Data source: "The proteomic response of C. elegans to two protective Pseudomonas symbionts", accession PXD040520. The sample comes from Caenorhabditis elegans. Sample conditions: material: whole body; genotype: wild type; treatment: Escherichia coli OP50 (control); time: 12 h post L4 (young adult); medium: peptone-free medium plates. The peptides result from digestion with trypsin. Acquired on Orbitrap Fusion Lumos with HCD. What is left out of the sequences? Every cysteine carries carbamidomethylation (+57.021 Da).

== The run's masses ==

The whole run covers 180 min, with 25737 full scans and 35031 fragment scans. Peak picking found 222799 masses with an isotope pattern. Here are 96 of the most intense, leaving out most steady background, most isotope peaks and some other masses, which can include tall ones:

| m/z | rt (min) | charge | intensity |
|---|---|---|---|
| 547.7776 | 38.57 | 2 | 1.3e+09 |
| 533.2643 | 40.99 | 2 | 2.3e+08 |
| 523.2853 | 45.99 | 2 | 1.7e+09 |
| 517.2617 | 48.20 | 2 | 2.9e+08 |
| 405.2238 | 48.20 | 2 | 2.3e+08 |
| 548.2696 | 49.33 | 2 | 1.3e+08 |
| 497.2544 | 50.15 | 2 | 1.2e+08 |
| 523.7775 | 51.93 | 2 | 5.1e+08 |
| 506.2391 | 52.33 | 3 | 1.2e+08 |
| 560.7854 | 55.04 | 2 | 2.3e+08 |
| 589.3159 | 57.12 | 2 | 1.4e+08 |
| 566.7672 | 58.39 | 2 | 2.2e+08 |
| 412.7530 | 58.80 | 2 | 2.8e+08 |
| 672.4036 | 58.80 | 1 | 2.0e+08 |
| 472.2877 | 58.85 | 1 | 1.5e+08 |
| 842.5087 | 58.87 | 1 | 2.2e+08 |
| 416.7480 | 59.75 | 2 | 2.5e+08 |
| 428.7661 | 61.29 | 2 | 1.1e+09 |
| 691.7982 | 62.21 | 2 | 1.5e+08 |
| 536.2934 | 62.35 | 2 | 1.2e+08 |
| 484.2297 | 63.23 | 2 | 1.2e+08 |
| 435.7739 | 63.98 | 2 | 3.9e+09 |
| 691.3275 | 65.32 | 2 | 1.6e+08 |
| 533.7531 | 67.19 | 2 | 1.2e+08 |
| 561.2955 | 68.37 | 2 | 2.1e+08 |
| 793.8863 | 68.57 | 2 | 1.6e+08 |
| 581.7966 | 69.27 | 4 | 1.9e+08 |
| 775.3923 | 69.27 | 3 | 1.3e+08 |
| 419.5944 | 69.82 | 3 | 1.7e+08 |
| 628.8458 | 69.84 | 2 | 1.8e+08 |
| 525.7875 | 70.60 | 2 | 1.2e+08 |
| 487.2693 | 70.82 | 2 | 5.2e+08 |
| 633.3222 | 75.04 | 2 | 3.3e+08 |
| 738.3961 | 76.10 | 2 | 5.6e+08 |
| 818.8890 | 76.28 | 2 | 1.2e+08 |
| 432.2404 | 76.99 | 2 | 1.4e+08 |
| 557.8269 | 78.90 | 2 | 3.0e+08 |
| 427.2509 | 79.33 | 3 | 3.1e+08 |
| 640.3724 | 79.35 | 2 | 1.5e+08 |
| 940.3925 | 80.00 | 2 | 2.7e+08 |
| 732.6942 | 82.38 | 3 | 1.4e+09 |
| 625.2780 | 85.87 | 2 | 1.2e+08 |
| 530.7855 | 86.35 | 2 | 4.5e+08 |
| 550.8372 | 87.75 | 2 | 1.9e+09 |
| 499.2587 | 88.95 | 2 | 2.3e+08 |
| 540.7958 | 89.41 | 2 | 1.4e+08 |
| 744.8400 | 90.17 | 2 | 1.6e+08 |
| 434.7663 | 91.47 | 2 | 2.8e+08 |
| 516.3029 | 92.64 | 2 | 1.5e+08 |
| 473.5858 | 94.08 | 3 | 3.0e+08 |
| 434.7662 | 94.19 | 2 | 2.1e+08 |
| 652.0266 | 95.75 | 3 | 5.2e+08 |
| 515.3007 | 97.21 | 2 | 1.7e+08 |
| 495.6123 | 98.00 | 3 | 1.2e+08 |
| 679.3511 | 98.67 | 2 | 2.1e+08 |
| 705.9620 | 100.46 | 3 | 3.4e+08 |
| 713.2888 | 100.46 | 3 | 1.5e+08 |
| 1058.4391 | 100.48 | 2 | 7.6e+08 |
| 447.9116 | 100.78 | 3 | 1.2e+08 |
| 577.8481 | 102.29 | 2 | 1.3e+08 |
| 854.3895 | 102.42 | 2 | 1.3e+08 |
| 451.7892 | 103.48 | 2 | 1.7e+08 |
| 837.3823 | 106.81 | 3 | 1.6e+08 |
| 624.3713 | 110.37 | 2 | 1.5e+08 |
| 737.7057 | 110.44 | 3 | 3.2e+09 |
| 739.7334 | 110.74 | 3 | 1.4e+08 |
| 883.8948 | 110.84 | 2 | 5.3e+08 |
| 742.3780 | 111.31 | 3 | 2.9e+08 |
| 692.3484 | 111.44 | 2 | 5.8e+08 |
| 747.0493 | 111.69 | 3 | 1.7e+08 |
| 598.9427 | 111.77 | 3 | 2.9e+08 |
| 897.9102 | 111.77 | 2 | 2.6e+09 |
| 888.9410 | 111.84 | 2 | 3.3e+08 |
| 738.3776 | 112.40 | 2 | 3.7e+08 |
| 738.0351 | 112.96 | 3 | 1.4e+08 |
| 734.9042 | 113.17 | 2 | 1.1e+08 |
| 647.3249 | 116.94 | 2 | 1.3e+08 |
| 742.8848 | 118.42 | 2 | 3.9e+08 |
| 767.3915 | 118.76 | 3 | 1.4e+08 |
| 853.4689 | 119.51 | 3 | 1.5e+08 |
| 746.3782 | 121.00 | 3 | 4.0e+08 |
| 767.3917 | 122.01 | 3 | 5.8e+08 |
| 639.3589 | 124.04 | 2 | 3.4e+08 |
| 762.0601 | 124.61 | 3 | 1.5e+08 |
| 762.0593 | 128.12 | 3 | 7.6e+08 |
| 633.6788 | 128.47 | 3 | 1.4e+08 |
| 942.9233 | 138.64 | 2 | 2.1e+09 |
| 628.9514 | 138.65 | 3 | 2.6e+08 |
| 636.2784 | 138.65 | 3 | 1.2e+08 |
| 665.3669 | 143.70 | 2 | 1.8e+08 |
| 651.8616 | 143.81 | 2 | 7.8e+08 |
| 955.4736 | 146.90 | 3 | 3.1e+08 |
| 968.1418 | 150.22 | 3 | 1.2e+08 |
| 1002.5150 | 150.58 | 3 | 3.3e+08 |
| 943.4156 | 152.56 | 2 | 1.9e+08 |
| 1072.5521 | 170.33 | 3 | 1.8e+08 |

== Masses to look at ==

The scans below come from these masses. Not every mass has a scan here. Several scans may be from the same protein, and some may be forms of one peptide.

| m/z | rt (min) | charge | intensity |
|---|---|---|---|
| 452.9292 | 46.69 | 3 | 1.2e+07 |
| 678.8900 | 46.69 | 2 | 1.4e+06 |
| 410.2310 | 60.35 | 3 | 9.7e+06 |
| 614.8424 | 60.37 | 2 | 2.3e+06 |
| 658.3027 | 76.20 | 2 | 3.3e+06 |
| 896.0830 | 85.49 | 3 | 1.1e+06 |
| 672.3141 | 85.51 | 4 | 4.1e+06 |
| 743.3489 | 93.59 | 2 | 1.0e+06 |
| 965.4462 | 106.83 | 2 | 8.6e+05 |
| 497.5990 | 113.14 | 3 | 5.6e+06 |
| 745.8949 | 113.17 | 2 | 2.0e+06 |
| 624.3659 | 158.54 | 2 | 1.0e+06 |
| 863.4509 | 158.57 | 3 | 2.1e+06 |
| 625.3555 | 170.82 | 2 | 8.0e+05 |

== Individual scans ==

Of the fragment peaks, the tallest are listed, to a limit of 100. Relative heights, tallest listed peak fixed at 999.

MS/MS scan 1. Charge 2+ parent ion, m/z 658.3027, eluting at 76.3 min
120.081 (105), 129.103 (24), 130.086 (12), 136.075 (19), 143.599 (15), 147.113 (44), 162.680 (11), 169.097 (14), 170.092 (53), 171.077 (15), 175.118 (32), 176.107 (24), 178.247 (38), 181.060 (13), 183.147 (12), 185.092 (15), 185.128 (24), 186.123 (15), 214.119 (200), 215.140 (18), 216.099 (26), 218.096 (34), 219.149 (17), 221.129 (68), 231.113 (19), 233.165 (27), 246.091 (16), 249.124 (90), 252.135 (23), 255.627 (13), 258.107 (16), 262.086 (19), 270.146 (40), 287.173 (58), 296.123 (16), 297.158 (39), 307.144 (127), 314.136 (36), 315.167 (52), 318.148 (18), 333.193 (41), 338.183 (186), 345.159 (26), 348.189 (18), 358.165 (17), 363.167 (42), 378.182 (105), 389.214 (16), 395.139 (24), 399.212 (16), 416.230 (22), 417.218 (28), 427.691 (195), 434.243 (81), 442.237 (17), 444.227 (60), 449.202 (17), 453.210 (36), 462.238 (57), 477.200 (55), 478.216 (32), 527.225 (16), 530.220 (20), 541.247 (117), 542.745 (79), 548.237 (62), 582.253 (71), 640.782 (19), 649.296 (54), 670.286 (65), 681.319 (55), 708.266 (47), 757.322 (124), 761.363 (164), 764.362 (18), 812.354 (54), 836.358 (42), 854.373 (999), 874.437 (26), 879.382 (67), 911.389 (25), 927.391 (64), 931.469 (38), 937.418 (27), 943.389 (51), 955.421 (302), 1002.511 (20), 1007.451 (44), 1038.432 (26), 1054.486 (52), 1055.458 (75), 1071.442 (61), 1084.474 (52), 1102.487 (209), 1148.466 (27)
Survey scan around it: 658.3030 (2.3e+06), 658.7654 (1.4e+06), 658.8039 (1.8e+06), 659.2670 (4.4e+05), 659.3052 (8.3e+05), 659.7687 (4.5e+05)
Possible peptides:
1. GGVFTPSEYACK, very high, 99%
Source protein: Pept_C1 domain-containing protein (CELE_R07E3.1, Q21810)
Fragment matches: 120.081: imm F; 129.103: y1-H2O; 130.086: y1-NH3; 136.075: imm Y; 147.113: y1; 185.092: PS internal; 186.123: a3; 214.119: b3; 221.129: FT-CO internal; 231.113: FT-H2O internal; 249.124: FT internal; 296.123: PSE-H2O internal; 307.144: y2; 314.136: PSE internal; 378.182: y3; 395.139: YAC internal; 427.691: y7 2+; 434.243: a5; 444.227: b5-H2O; 462.238: b5; 477.200: PSEY internal; 478.216: y8 2+; 541.247: y4; 542.745: y9-H2O 2+; 548.237: PSEYA internal; 649.296: parent-H2O 2+; 670.286: y5; 708.266: PSEYAC internal; 757.322: y6; 836.358: y7-H2O; 854.373: y7; 937.418: y8-H2O; 955.421: y8; 1084.474: y9-H2O; 1102.487: y9
Probably mixed in: NMQDM[+15.9949]VEDYR/2 at m/z 658.77, with 175.118: y1; 246.091: b2; 338.183: y2; 453.210: y3; 582.253: y4; 681.319: y5; 943.389: y7; 1071.442: y8

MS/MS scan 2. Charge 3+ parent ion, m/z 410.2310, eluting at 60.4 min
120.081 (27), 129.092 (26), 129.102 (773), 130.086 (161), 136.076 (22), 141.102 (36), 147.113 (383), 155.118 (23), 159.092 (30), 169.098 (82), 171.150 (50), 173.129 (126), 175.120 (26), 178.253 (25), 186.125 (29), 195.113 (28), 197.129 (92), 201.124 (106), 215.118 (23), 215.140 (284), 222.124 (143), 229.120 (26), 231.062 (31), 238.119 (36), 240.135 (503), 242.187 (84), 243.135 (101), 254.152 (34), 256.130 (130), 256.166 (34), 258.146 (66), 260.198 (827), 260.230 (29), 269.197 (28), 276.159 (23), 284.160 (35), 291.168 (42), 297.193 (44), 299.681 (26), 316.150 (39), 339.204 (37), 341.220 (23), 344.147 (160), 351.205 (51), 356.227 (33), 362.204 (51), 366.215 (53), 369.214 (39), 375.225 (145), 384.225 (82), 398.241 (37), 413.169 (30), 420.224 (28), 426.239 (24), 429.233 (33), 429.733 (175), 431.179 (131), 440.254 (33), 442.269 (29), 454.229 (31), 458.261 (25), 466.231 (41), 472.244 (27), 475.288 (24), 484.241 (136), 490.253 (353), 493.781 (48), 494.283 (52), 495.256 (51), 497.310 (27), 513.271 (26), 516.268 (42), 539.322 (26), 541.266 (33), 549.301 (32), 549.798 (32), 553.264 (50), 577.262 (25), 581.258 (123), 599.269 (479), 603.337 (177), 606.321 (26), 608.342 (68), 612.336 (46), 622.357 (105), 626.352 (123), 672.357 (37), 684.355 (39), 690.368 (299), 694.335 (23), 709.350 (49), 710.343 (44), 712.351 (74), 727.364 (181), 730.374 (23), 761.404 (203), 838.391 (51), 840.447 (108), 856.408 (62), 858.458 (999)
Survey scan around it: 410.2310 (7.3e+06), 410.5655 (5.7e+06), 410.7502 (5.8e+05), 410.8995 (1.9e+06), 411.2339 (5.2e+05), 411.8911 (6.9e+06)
Possible peptides:
1. LEKPASLDDIK, very high, 99%
Source protein: Glyceraldehyde-3-phosphate dehydrogenase 2 (gpd-2, P17329) (or a close relative)
Fragment matches: 129.102: y1-H2O; 130.086: y1-NH3; 141.102: PA-CO internal; 147.113: y1; 169.098: PA internal; 173.129: SL-CO internal; 201.124: SL internal; 215.140: a2; 229.120: LD internal; 231.062: DD internal; 238.119: PAS-H2O internal; 240.135: EK-H2O internal; 242.187: y2-H2O; 243.135: b2; 256.130: PAS internal; 258.146: EK internal; 260.198: y2; 297.193: KPA internal; 316.150: SLD internal; 344.147: LDD internal; 369.214: PASL internal; 375.225: y3; 384.225: KPAS internal; 426.239: EKPA internal; 429.733: y8 2+; 431.179: SLDD internal; 472.244: y4-H2O; 484.241: PASLD internal; 490.253: y4; 493.781: y9 2+; 494.283: y9 2+ isotope; 539.322: b5; 549.301: y10-H2O 2+; 549.798: y10-H2O 2+ isotope; 599.269: PASLDD internal; 603.337: y5; 608.342: b6-H2O; 626.352: b6; 672.357: y6-H2O; 690.368: y6; 761.404: y7; 840.447: y8-H2O; 858.458: y8

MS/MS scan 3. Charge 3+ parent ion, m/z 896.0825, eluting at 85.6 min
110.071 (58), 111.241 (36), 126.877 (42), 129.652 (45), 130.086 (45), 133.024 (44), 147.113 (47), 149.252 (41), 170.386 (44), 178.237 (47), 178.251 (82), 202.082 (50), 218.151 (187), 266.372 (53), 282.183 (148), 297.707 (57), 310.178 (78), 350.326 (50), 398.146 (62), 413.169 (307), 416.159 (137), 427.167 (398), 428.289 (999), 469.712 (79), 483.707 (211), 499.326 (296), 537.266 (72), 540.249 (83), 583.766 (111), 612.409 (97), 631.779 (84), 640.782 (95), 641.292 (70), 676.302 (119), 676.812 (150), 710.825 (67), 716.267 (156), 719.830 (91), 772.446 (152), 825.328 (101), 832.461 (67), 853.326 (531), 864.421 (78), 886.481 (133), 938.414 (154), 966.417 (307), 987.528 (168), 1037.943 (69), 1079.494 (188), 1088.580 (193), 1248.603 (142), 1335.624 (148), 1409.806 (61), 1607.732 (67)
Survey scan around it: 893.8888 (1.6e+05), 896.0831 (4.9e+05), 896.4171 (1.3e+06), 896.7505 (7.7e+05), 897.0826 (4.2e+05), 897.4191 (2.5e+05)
Possible peptides:
1. YDHANDHIISNASCTTNCLAPLAK, very high, 99%
Source protein: Glyceraldehyde-3-phosphate dehydrogenase 2 (gpd-2, P17329) (or a close relative)
Fragment matches: 110.071: imm H; 130.086: y1-NH3; 147.113: y1; 202.082: SN internal; 218.151: y2; 282.183: LAP internal; 398.146: b3-H2O; 416.159: b3; 427.167: b7 2+; 428.289: y4; 483.707: b8 2+; 499.326: y5; 540.249: b9 2+; 583.766: b10 2+; 612.409: y6; 631.779: b11-H2O 2+; 640.782: b11 2+; 676.302: b12 2+; 710.825: b13-H2O 2+; 716.267: b6; 719.830: b13 2+; 772.446: y7; 825.328: a7; 853.326: b7; 886.481: y8; 938.414: a8; 966.417: b8; 987.528: y9; 1079.494: b9; 1088.580: y10; 1248.603: y11; 1335.624: y12; 1607.732: y15

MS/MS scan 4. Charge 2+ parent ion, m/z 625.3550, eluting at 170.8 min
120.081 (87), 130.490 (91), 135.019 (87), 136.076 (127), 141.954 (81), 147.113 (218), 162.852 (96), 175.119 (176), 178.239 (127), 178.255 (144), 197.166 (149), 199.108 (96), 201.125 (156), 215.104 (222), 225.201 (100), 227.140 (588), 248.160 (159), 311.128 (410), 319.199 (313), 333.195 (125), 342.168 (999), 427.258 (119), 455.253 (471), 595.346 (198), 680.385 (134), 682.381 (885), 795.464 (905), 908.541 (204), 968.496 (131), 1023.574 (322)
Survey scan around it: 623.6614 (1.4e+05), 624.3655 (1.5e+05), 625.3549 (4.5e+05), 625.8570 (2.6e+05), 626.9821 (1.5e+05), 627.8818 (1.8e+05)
Possible peptides:
1. [+27.9949]-VVDLISYIATK, high, 90%
Source protein: Glyceraldehyde-3-phosphate dehydrogenase 2 (gpd-2, P17329) (or a close relative)
Fragment matches: 136.076: imm Y; 147.113: y1; 201.125: IS internal; 215.104: VD internal; 227.140: b2; 248.160: y2; 319.199: y3; 342.168: b3; 427.258: a4; 455.253: b4; 595.346: y5; 682.381: y6; 795.464: y7; 908.541: y8; 1023.574: y9

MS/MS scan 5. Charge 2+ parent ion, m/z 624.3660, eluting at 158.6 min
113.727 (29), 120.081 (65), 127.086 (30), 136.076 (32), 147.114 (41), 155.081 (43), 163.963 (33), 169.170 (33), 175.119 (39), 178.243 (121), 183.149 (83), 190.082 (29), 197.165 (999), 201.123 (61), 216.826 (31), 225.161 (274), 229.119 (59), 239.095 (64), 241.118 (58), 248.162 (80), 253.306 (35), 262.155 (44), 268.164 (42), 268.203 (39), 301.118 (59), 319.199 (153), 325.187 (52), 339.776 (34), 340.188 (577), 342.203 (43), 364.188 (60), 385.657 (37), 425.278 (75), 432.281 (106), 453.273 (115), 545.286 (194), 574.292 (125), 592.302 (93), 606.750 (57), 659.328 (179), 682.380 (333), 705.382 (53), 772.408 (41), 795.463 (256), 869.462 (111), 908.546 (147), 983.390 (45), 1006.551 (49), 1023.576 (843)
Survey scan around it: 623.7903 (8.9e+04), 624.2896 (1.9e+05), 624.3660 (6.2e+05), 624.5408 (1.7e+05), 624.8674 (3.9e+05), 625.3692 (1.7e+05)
Against scan 4, this peptide measures about 1.98 Da lighter. Recurring here: that scan's y1, y2, y3, y6, y7, y8 and y9. Moved by the same mass: that scan's b2 to 225.161, b3 to 340.188, b4 to 453.273.
Possible peptides:
1. [+26.0157]-VVDLISYIATK, moderate, 80%
Source protein: Glyceraldehyde-3-phosphate dehydrogenase 2 (gpd-2, P17329) (or a close relative), if the peptide is right
Fragment matches: 136.076: imm Y; 147.114: y1; 197.165: a2; 201.123: IS internal; 225.161: b2; 229.119: DL internal; 248.162: y2; 319.199: y3; 340.188: b3; 342.203: DLI internal; 364.188: ISY internal; 425.278: a4; 432.281: y4; 453.273: b4; 682.380: y6; 795.463: y7; 908.546: y8; 1006.551: y9-NH3; 1023.576: y9

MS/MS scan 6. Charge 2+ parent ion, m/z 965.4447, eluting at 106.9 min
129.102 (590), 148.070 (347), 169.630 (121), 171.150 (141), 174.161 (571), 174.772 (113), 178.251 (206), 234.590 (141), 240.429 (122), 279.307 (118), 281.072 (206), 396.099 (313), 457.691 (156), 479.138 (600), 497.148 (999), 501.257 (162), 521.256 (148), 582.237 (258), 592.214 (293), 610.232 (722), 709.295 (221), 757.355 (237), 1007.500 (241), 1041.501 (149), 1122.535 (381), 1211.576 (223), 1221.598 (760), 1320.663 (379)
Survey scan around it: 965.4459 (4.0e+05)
Possible peptides: not identified

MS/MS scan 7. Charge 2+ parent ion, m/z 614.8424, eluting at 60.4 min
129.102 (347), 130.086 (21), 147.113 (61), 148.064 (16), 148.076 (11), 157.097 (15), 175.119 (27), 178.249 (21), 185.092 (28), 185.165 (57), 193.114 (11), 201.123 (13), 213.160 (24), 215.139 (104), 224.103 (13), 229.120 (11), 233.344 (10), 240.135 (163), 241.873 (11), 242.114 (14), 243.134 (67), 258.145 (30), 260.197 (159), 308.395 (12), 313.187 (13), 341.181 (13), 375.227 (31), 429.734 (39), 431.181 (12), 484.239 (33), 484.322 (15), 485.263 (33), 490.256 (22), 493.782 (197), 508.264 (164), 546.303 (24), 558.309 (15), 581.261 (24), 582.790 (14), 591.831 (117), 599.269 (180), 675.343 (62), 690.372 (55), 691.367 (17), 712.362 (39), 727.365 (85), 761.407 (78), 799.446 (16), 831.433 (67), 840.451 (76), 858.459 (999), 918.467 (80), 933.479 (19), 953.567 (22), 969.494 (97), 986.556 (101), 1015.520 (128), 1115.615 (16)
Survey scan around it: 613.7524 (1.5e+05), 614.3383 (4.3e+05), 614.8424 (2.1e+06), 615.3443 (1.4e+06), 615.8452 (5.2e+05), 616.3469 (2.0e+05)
Same neutral mass as scan 2, at another charge and at about the same time. Shared peaks include that scan's y2, y3, y4, y6, y7, y8, y8 2+ and y9 2+.
Possible peptides:
1. LEKPASLDDIK, very high, 99%
Source protein: Glyceraldehyde-3-phosphate dehydrogenase 2 (gpd-2, P17329) (or a close relative)
Fragment matches: 129.102: y1-H2O; 130.086: y1-NH3; 147.113: y1; 201.123: SL internal; 215.139: a2; 229.120: LD internal; 240.135: EK-H2O internal; 243.134: b2; 258.145: EK internal; 260.197: y2; 375.227: y3; 429.734: y8 2+; 431.181: SLDD internal; 484.239: PASLD internal; 485.263: y9-NH3 2+; 490.256: y4; 493.782: y9 2+; 558.309: y10 2+; 599.269: PASLDD internal; 690.372: y6; 761.407: y7; 840.451: y8-H2O; 858.459: y8; 969.494: b9; 986.556: y9; 1115.615: y10

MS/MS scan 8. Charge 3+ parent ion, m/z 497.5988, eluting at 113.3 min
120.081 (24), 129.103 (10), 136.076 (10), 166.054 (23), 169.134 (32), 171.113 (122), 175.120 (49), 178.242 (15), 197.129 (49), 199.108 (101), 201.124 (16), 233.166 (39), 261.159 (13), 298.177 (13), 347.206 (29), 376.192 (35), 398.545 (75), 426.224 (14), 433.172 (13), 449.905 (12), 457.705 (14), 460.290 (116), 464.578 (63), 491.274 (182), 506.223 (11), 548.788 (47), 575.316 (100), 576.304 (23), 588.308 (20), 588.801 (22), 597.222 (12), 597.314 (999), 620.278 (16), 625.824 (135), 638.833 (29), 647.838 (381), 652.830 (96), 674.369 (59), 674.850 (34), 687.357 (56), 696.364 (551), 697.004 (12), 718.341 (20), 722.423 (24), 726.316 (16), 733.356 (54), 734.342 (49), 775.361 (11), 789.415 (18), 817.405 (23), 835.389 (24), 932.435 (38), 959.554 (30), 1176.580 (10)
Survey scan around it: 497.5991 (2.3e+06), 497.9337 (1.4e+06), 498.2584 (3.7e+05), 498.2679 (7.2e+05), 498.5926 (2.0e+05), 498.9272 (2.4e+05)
Possible peptides:
1. VPTPDVSVVDLTAR + a sodium ion in place of a proton (+21.982 Da) (site open), high, 90%
Source protein: Glyceraldehyde-3-phosphate dehydrogenase 2 (gpd-2, P17329) (or a close relative)
Fragment matches: 169.134: a2; 171.113: PT-CO internal; 175.120: y1; 197.129: b2; 199.108: PT internal; 298.177: b3; 347.206: y3; 398.545: y11 3+; 433.172: PTPD[+21.9819] internal; 460.290: y4; 464.578: y13 3+; 548.788: y10 2+; 575.316: y5; 588.308: y11-H2O 2+; 588.801: y11-NH3 2+; 597.314: y11 2+; 638.833: y12-H2O 2+; 647.838: y12 2+; 687.357: y13-H2O 2+; 696.364: y13 2+; 718.341: b7; 789.415: a8; 817.405: b8; 959.554: y9; 1176.580: y11-NH3

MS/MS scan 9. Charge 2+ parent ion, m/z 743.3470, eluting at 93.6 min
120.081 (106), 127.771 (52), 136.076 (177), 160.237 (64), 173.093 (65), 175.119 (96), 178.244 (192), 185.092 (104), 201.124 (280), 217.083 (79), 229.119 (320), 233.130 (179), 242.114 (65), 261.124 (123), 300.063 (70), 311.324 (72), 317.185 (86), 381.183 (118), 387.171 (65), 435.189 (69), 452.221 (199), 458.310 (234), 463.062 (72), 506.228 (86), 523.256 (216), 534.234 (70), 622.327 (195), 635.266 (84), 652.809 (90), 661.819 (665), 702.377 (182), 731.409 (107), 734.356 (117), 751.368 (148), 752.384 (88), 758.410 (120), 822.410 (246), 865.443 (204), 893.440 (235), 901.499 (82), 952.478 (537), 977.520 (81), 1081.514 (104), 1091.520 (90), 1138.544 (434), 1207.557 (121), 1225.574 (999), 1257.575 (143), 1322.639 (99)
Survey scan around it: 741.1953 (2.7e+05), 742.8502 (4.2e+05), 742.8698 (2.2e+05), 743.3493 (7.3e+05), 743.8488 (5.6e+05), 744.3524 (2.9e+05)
Possible peptides:
1. YPSGESYEDLVAR, very high, 99%
Source protein: 6-phosphofructo-2-kinase domain-containing protein (pfkb-1.1, Q9N590)
Fragment matches: 136.076: imm Y; 175.119: y1; 185.092: PS internal; 201.124: DL-CO internal; 217.083: ES internal; 229.119: DL internal; 233.130: a2; 242.114: PSG internal; 261.124: b2; 387.171: b4-H2O; 458.310: y4; 652.809: y12-H2O 2+; 661.819: y12 2+; 702.377: y6; 865.443: y7; 952.478: y8; 1081.514: y9; 1138.544: y10; 1207.557: y11-H2O; 1225.574: y11; 1322.639: y12

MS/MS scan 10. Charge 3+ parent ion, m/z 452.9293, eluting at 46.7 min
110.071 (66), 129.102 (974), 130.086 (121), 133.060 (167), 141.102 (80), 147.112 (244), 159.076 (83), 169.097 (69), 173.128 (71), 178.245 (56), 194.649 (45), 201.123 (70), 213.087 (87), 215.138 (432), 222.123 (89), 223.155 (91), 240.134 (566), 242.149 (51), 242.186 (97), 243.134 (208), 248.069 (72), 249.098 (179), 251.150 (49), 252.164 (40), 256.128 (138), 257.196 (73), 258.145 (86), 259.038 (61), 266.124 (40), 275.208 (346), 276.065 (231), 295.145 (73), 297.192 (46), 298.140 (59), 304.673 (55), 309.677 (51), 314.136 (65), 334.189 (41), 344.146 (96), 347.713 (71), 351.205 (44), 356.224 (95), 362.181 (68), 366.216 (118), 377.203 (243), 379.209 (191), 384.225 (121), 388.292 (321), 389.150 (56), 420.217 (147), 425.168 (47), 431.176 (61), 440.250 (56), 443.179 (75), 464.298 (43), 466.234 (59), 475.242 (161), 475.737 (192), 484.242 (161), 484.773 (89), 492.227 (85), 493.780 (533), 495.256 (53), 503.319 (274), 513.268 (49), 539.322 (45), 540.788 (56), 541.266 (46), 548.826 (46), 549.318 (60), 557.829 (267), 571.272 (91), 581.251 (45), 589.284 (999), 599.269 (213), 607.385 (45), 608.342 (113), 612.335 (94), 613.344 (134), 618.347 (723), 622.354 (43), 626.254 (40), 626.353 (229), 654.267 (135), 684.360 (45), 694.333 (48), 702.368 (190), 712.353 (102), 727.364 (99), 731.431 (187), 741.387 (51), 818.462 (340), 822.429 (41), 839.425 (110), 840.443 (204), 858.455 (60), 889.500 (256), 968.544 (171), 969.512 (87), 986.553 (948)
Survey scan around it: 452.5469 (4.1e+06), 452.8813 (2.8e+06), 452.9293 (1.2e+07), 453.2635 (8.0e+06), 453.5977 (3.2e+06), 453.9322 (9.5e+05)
Compared with scan 2, the neutral mass is about 128.09 Da heavier. The peaks in common include that scan's b2, b5, b6 and y1. Moved by the same mass: that scan's y2 to 388.292 (y3 here), y3 to 503.319 (y4 here), y4 to 618.347 (y5 here), y5 to 731.431 (y6 here), y6 to 818.462 (y7 here).
Possible peptides:
1. LEKPASLDDIKK, very high, 99%
Source protein: Glyceraldehyde-3-phosphate dehydrogenase 2 (gpd-2, P17329) (or a close relative)
Fragment matches: 129.102: y1-H2O; 130.086: y1-NH3; 141.102: PA-CO internal; 147.112: y1; 159.076: AS internal; 169.097: PA internal; 173.128: SL-CO internal; 194.649: y3 2+; 201.123: SL internal; 215.138: a2; 240.134: EK-H2O internal; 242.186: IK internal; 243.134: b2; 252.164: y4 2+; 256.128: PAS internal; 257.196: y2-H2O; 258.145: EK internal; 275.208: y2; 297.192: KPA internal; 304.673: b6-H2O 2+; 309.677: y5 2+; 344.146: LDD internal; 366.216: y6 2+; 384.225: KPAS internal; 388.292: y3; 431.176: SLDD internal; 484.242: PASLD internal; 484.773: y9-H2O 2+; 493.780: y9 2+; 503.319: y4; 539.322: b5; 548.826: y10-H2O 2+; 549.318: y10-NH3 2+; 557.829: y10 2+; 599.269: PASLDD internal; 608.342: b6-H2O; 613.344: y11-H2O 2+; 618.347: y5; 622.354: y11 2+; 626.353: b6; 731.431: y6; 818.462: y7; 889.500: y8; 968.544: y9-H2O; 986.553: y9

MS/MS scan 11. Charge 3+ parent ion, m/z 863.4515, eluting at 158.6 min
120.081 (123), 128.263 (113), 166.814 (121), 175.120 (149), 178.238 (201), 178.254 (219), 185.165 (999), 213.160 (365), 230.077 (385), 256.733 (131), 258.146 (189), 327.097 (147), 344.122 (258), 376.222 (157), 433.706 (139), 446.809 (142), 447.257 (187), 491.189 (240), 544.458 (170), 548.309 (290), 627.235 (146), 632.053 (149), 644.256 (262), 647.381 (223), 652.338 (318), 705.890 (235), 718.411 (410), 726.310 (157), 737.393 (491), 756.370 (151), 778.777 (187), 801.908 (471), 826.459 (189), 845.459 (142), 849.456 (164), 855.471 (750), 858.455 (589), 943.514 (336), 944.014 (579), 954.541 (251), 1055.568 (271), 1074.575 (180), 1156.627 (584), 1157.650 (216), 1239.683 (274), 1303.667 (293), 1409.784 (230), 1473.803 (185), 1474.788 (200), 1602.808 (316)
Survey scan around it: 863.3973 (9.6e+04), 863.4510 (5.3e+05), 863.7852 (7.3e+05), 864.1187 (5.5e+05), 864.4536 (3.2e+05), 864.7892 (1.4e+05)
Possible peptides:
1. VINDNFGIIEGLM[+15.9949]TTVHAVTATQK, very high, 99%
Source protein: Glyceraldehyde-3-phosphate dehydrogenase 2 (gpd-2, P17329) (or a close relative)
Fragment matches: 120.081: imm F; 185.165: a2; 213.160: b2; 230.077: ND internal; 258.146: y2-NH3; 344.122: NDN internal; 376.222: y3; 447.257: y4; 491.189: NDNF internal; 548.309: y5; 647.381: y6; 652.338: y12 2+; 718.411: y7; 737.393: y14 2+; 801.908: y15 2+; 826.459: y16-CH4SO 2+; 849.456: y16-H2O 2+; 855.471: y8; 858.455: y16 2+; 943.514: y18 2+; 944.014: y18 2+ isotope; 954.541: y9; 1156.627: y11; 1303.667: y12; 1409.784: y14-CH4SO; 1602.808: y15

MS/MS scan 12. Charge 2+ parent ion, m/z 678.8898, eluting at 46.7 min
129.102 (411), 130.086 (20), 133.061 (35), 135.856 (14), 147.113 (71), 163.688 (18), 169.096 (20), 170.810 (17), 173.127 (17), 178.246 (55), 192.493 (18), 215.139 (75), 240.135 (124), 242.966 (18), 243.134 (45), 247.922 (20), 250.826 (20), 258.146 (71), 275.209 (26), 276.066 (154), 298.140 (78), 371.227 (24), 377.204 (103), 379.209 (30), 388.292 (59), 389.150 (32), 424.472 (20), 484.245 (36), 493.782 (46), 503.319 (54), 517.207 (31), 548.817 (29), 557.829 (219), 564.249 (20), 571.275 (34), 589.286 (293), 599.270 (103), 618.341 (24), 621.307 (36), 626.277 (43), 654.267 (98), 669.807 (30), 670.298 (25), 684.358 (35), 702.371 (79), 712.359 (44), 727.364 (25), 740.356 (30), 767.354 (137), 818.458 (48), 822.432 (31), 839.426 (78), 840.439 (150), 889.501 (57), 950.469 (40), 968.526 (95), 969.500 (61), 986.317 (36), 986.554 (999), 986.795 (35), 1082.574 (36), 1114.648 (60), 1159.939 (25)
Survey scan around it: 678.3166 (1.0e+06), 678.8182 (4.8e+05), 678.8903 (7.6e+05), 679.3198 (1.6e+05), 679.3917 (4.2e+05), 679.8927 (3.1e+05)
Same neutral mass as scan 10, at another charge and at about the same time. The peaks in common include that scan's y3, y4, y5, y7, y8, y9, y9 2+ and y10 2+.
Possible peptides:
1. LEKPASLDDIKK, very high, 99%
Source protein: Glyceraldehyde-3-phosphate dehydrogenase 2 (gpd-2, P17329) (or a close relative)
Fragment matches: 129.102: y1-H2O; 130.086: y1-NH3; 147.113: y1; 169.096: PA internal; 215.139: a2; 240.135: EK-H2O internal; 243.134: b2; 258.146: EK internal; 275.209: y2; 371.227: b3; 388.292: y3; 493.782: y9 2+; 503.319: y4; 548.817: y10-H2O 2+; 557.829: y10 2+; 599.270: PASLDD internal; 618.341: y5; 818.458: y7; 889.501: y8; 986.554: y9; 1082.574: b10; 1114.648: y10
Probably mixed in: DCIQHIPDTEK/2 at m/z 678.32, with 276.066: b2; 377.204: y3; 389.150: b3; 517.207: b4; 589.286: y5; 654.267: b5; 702.371: y6; 767.354: b6; 839.426: y7

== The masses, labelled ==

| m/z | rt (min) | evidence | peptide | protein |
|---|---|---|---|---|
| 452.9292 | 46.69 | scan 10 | LEKPASLDDIKK | gpd-2 (or a close relative) |
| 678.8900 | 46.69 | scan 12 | LEKPASLDDIKK | gpd-2 (or a close relative) |
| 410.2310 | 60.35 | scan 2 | LEKPASLDDIK | gpd-2 (or a close relative) |
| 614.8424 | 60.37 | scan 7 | LEKPASLDDIK | gpd-2 (or a close relative) |
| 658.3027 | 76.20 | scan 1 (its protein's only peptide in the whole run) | GGVFTPSEYACK | Pept_C1 domain-containing protein (Q21810) (rests on one peptide) |
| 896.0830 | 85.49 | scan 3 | YDHANDHIISNASCTTNCLAPLAK | gpd-2 (or a close relative) |
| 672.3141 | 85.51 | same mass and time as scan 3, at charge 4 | YDHANDHIISNASCTTNCLAPLAK | gpd-2 (or a close relative) |
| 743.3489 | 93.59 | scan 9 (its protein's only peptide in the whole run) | YPSGESYEDLVAR | pfkb-1.1 (rests on one peptide) |
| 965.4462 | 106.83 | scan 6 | unlabelled | - |
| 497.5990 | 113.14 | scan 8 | VPTPDVSVVDLTAR with a sodium ion in place of a proton (+21.982 Da) (unlocalised) | gpd-2 (or a close relative) |
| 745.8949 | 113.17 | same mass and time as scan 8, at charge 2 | VPTPDVSVVDLTAR plus a sodium ion in place of a proton (+21.982 Da), site not determined | gpd-2 (or a close relative) |
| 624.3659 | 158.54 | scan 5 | [+26.0157]-VVDLISYIATK (uncertain) | gpd-2 (or a close relative), if the peptide is right |
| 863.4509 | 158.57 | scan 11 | VINDNFGIIEGLM[+15.9949]TTVHAVTATQK | gpd-2 (or a close relative) |
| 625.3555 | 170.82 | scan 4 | [+27.9949]-VVDLISYIATK | gpd-2 (or a close relative) |

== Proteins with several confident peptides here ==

- Scans 2, 3, 4, 7, 8, 10, 11 and 12: 6 peptides of Glyceraldehyde-3-phosphate dehydrogenase 2 (gpd-2, P17329). These scans cover residues 145-192, 241-266 and 330-340 of its 341 residues. Each could also come from a close relative. Scan 5 may belong here too.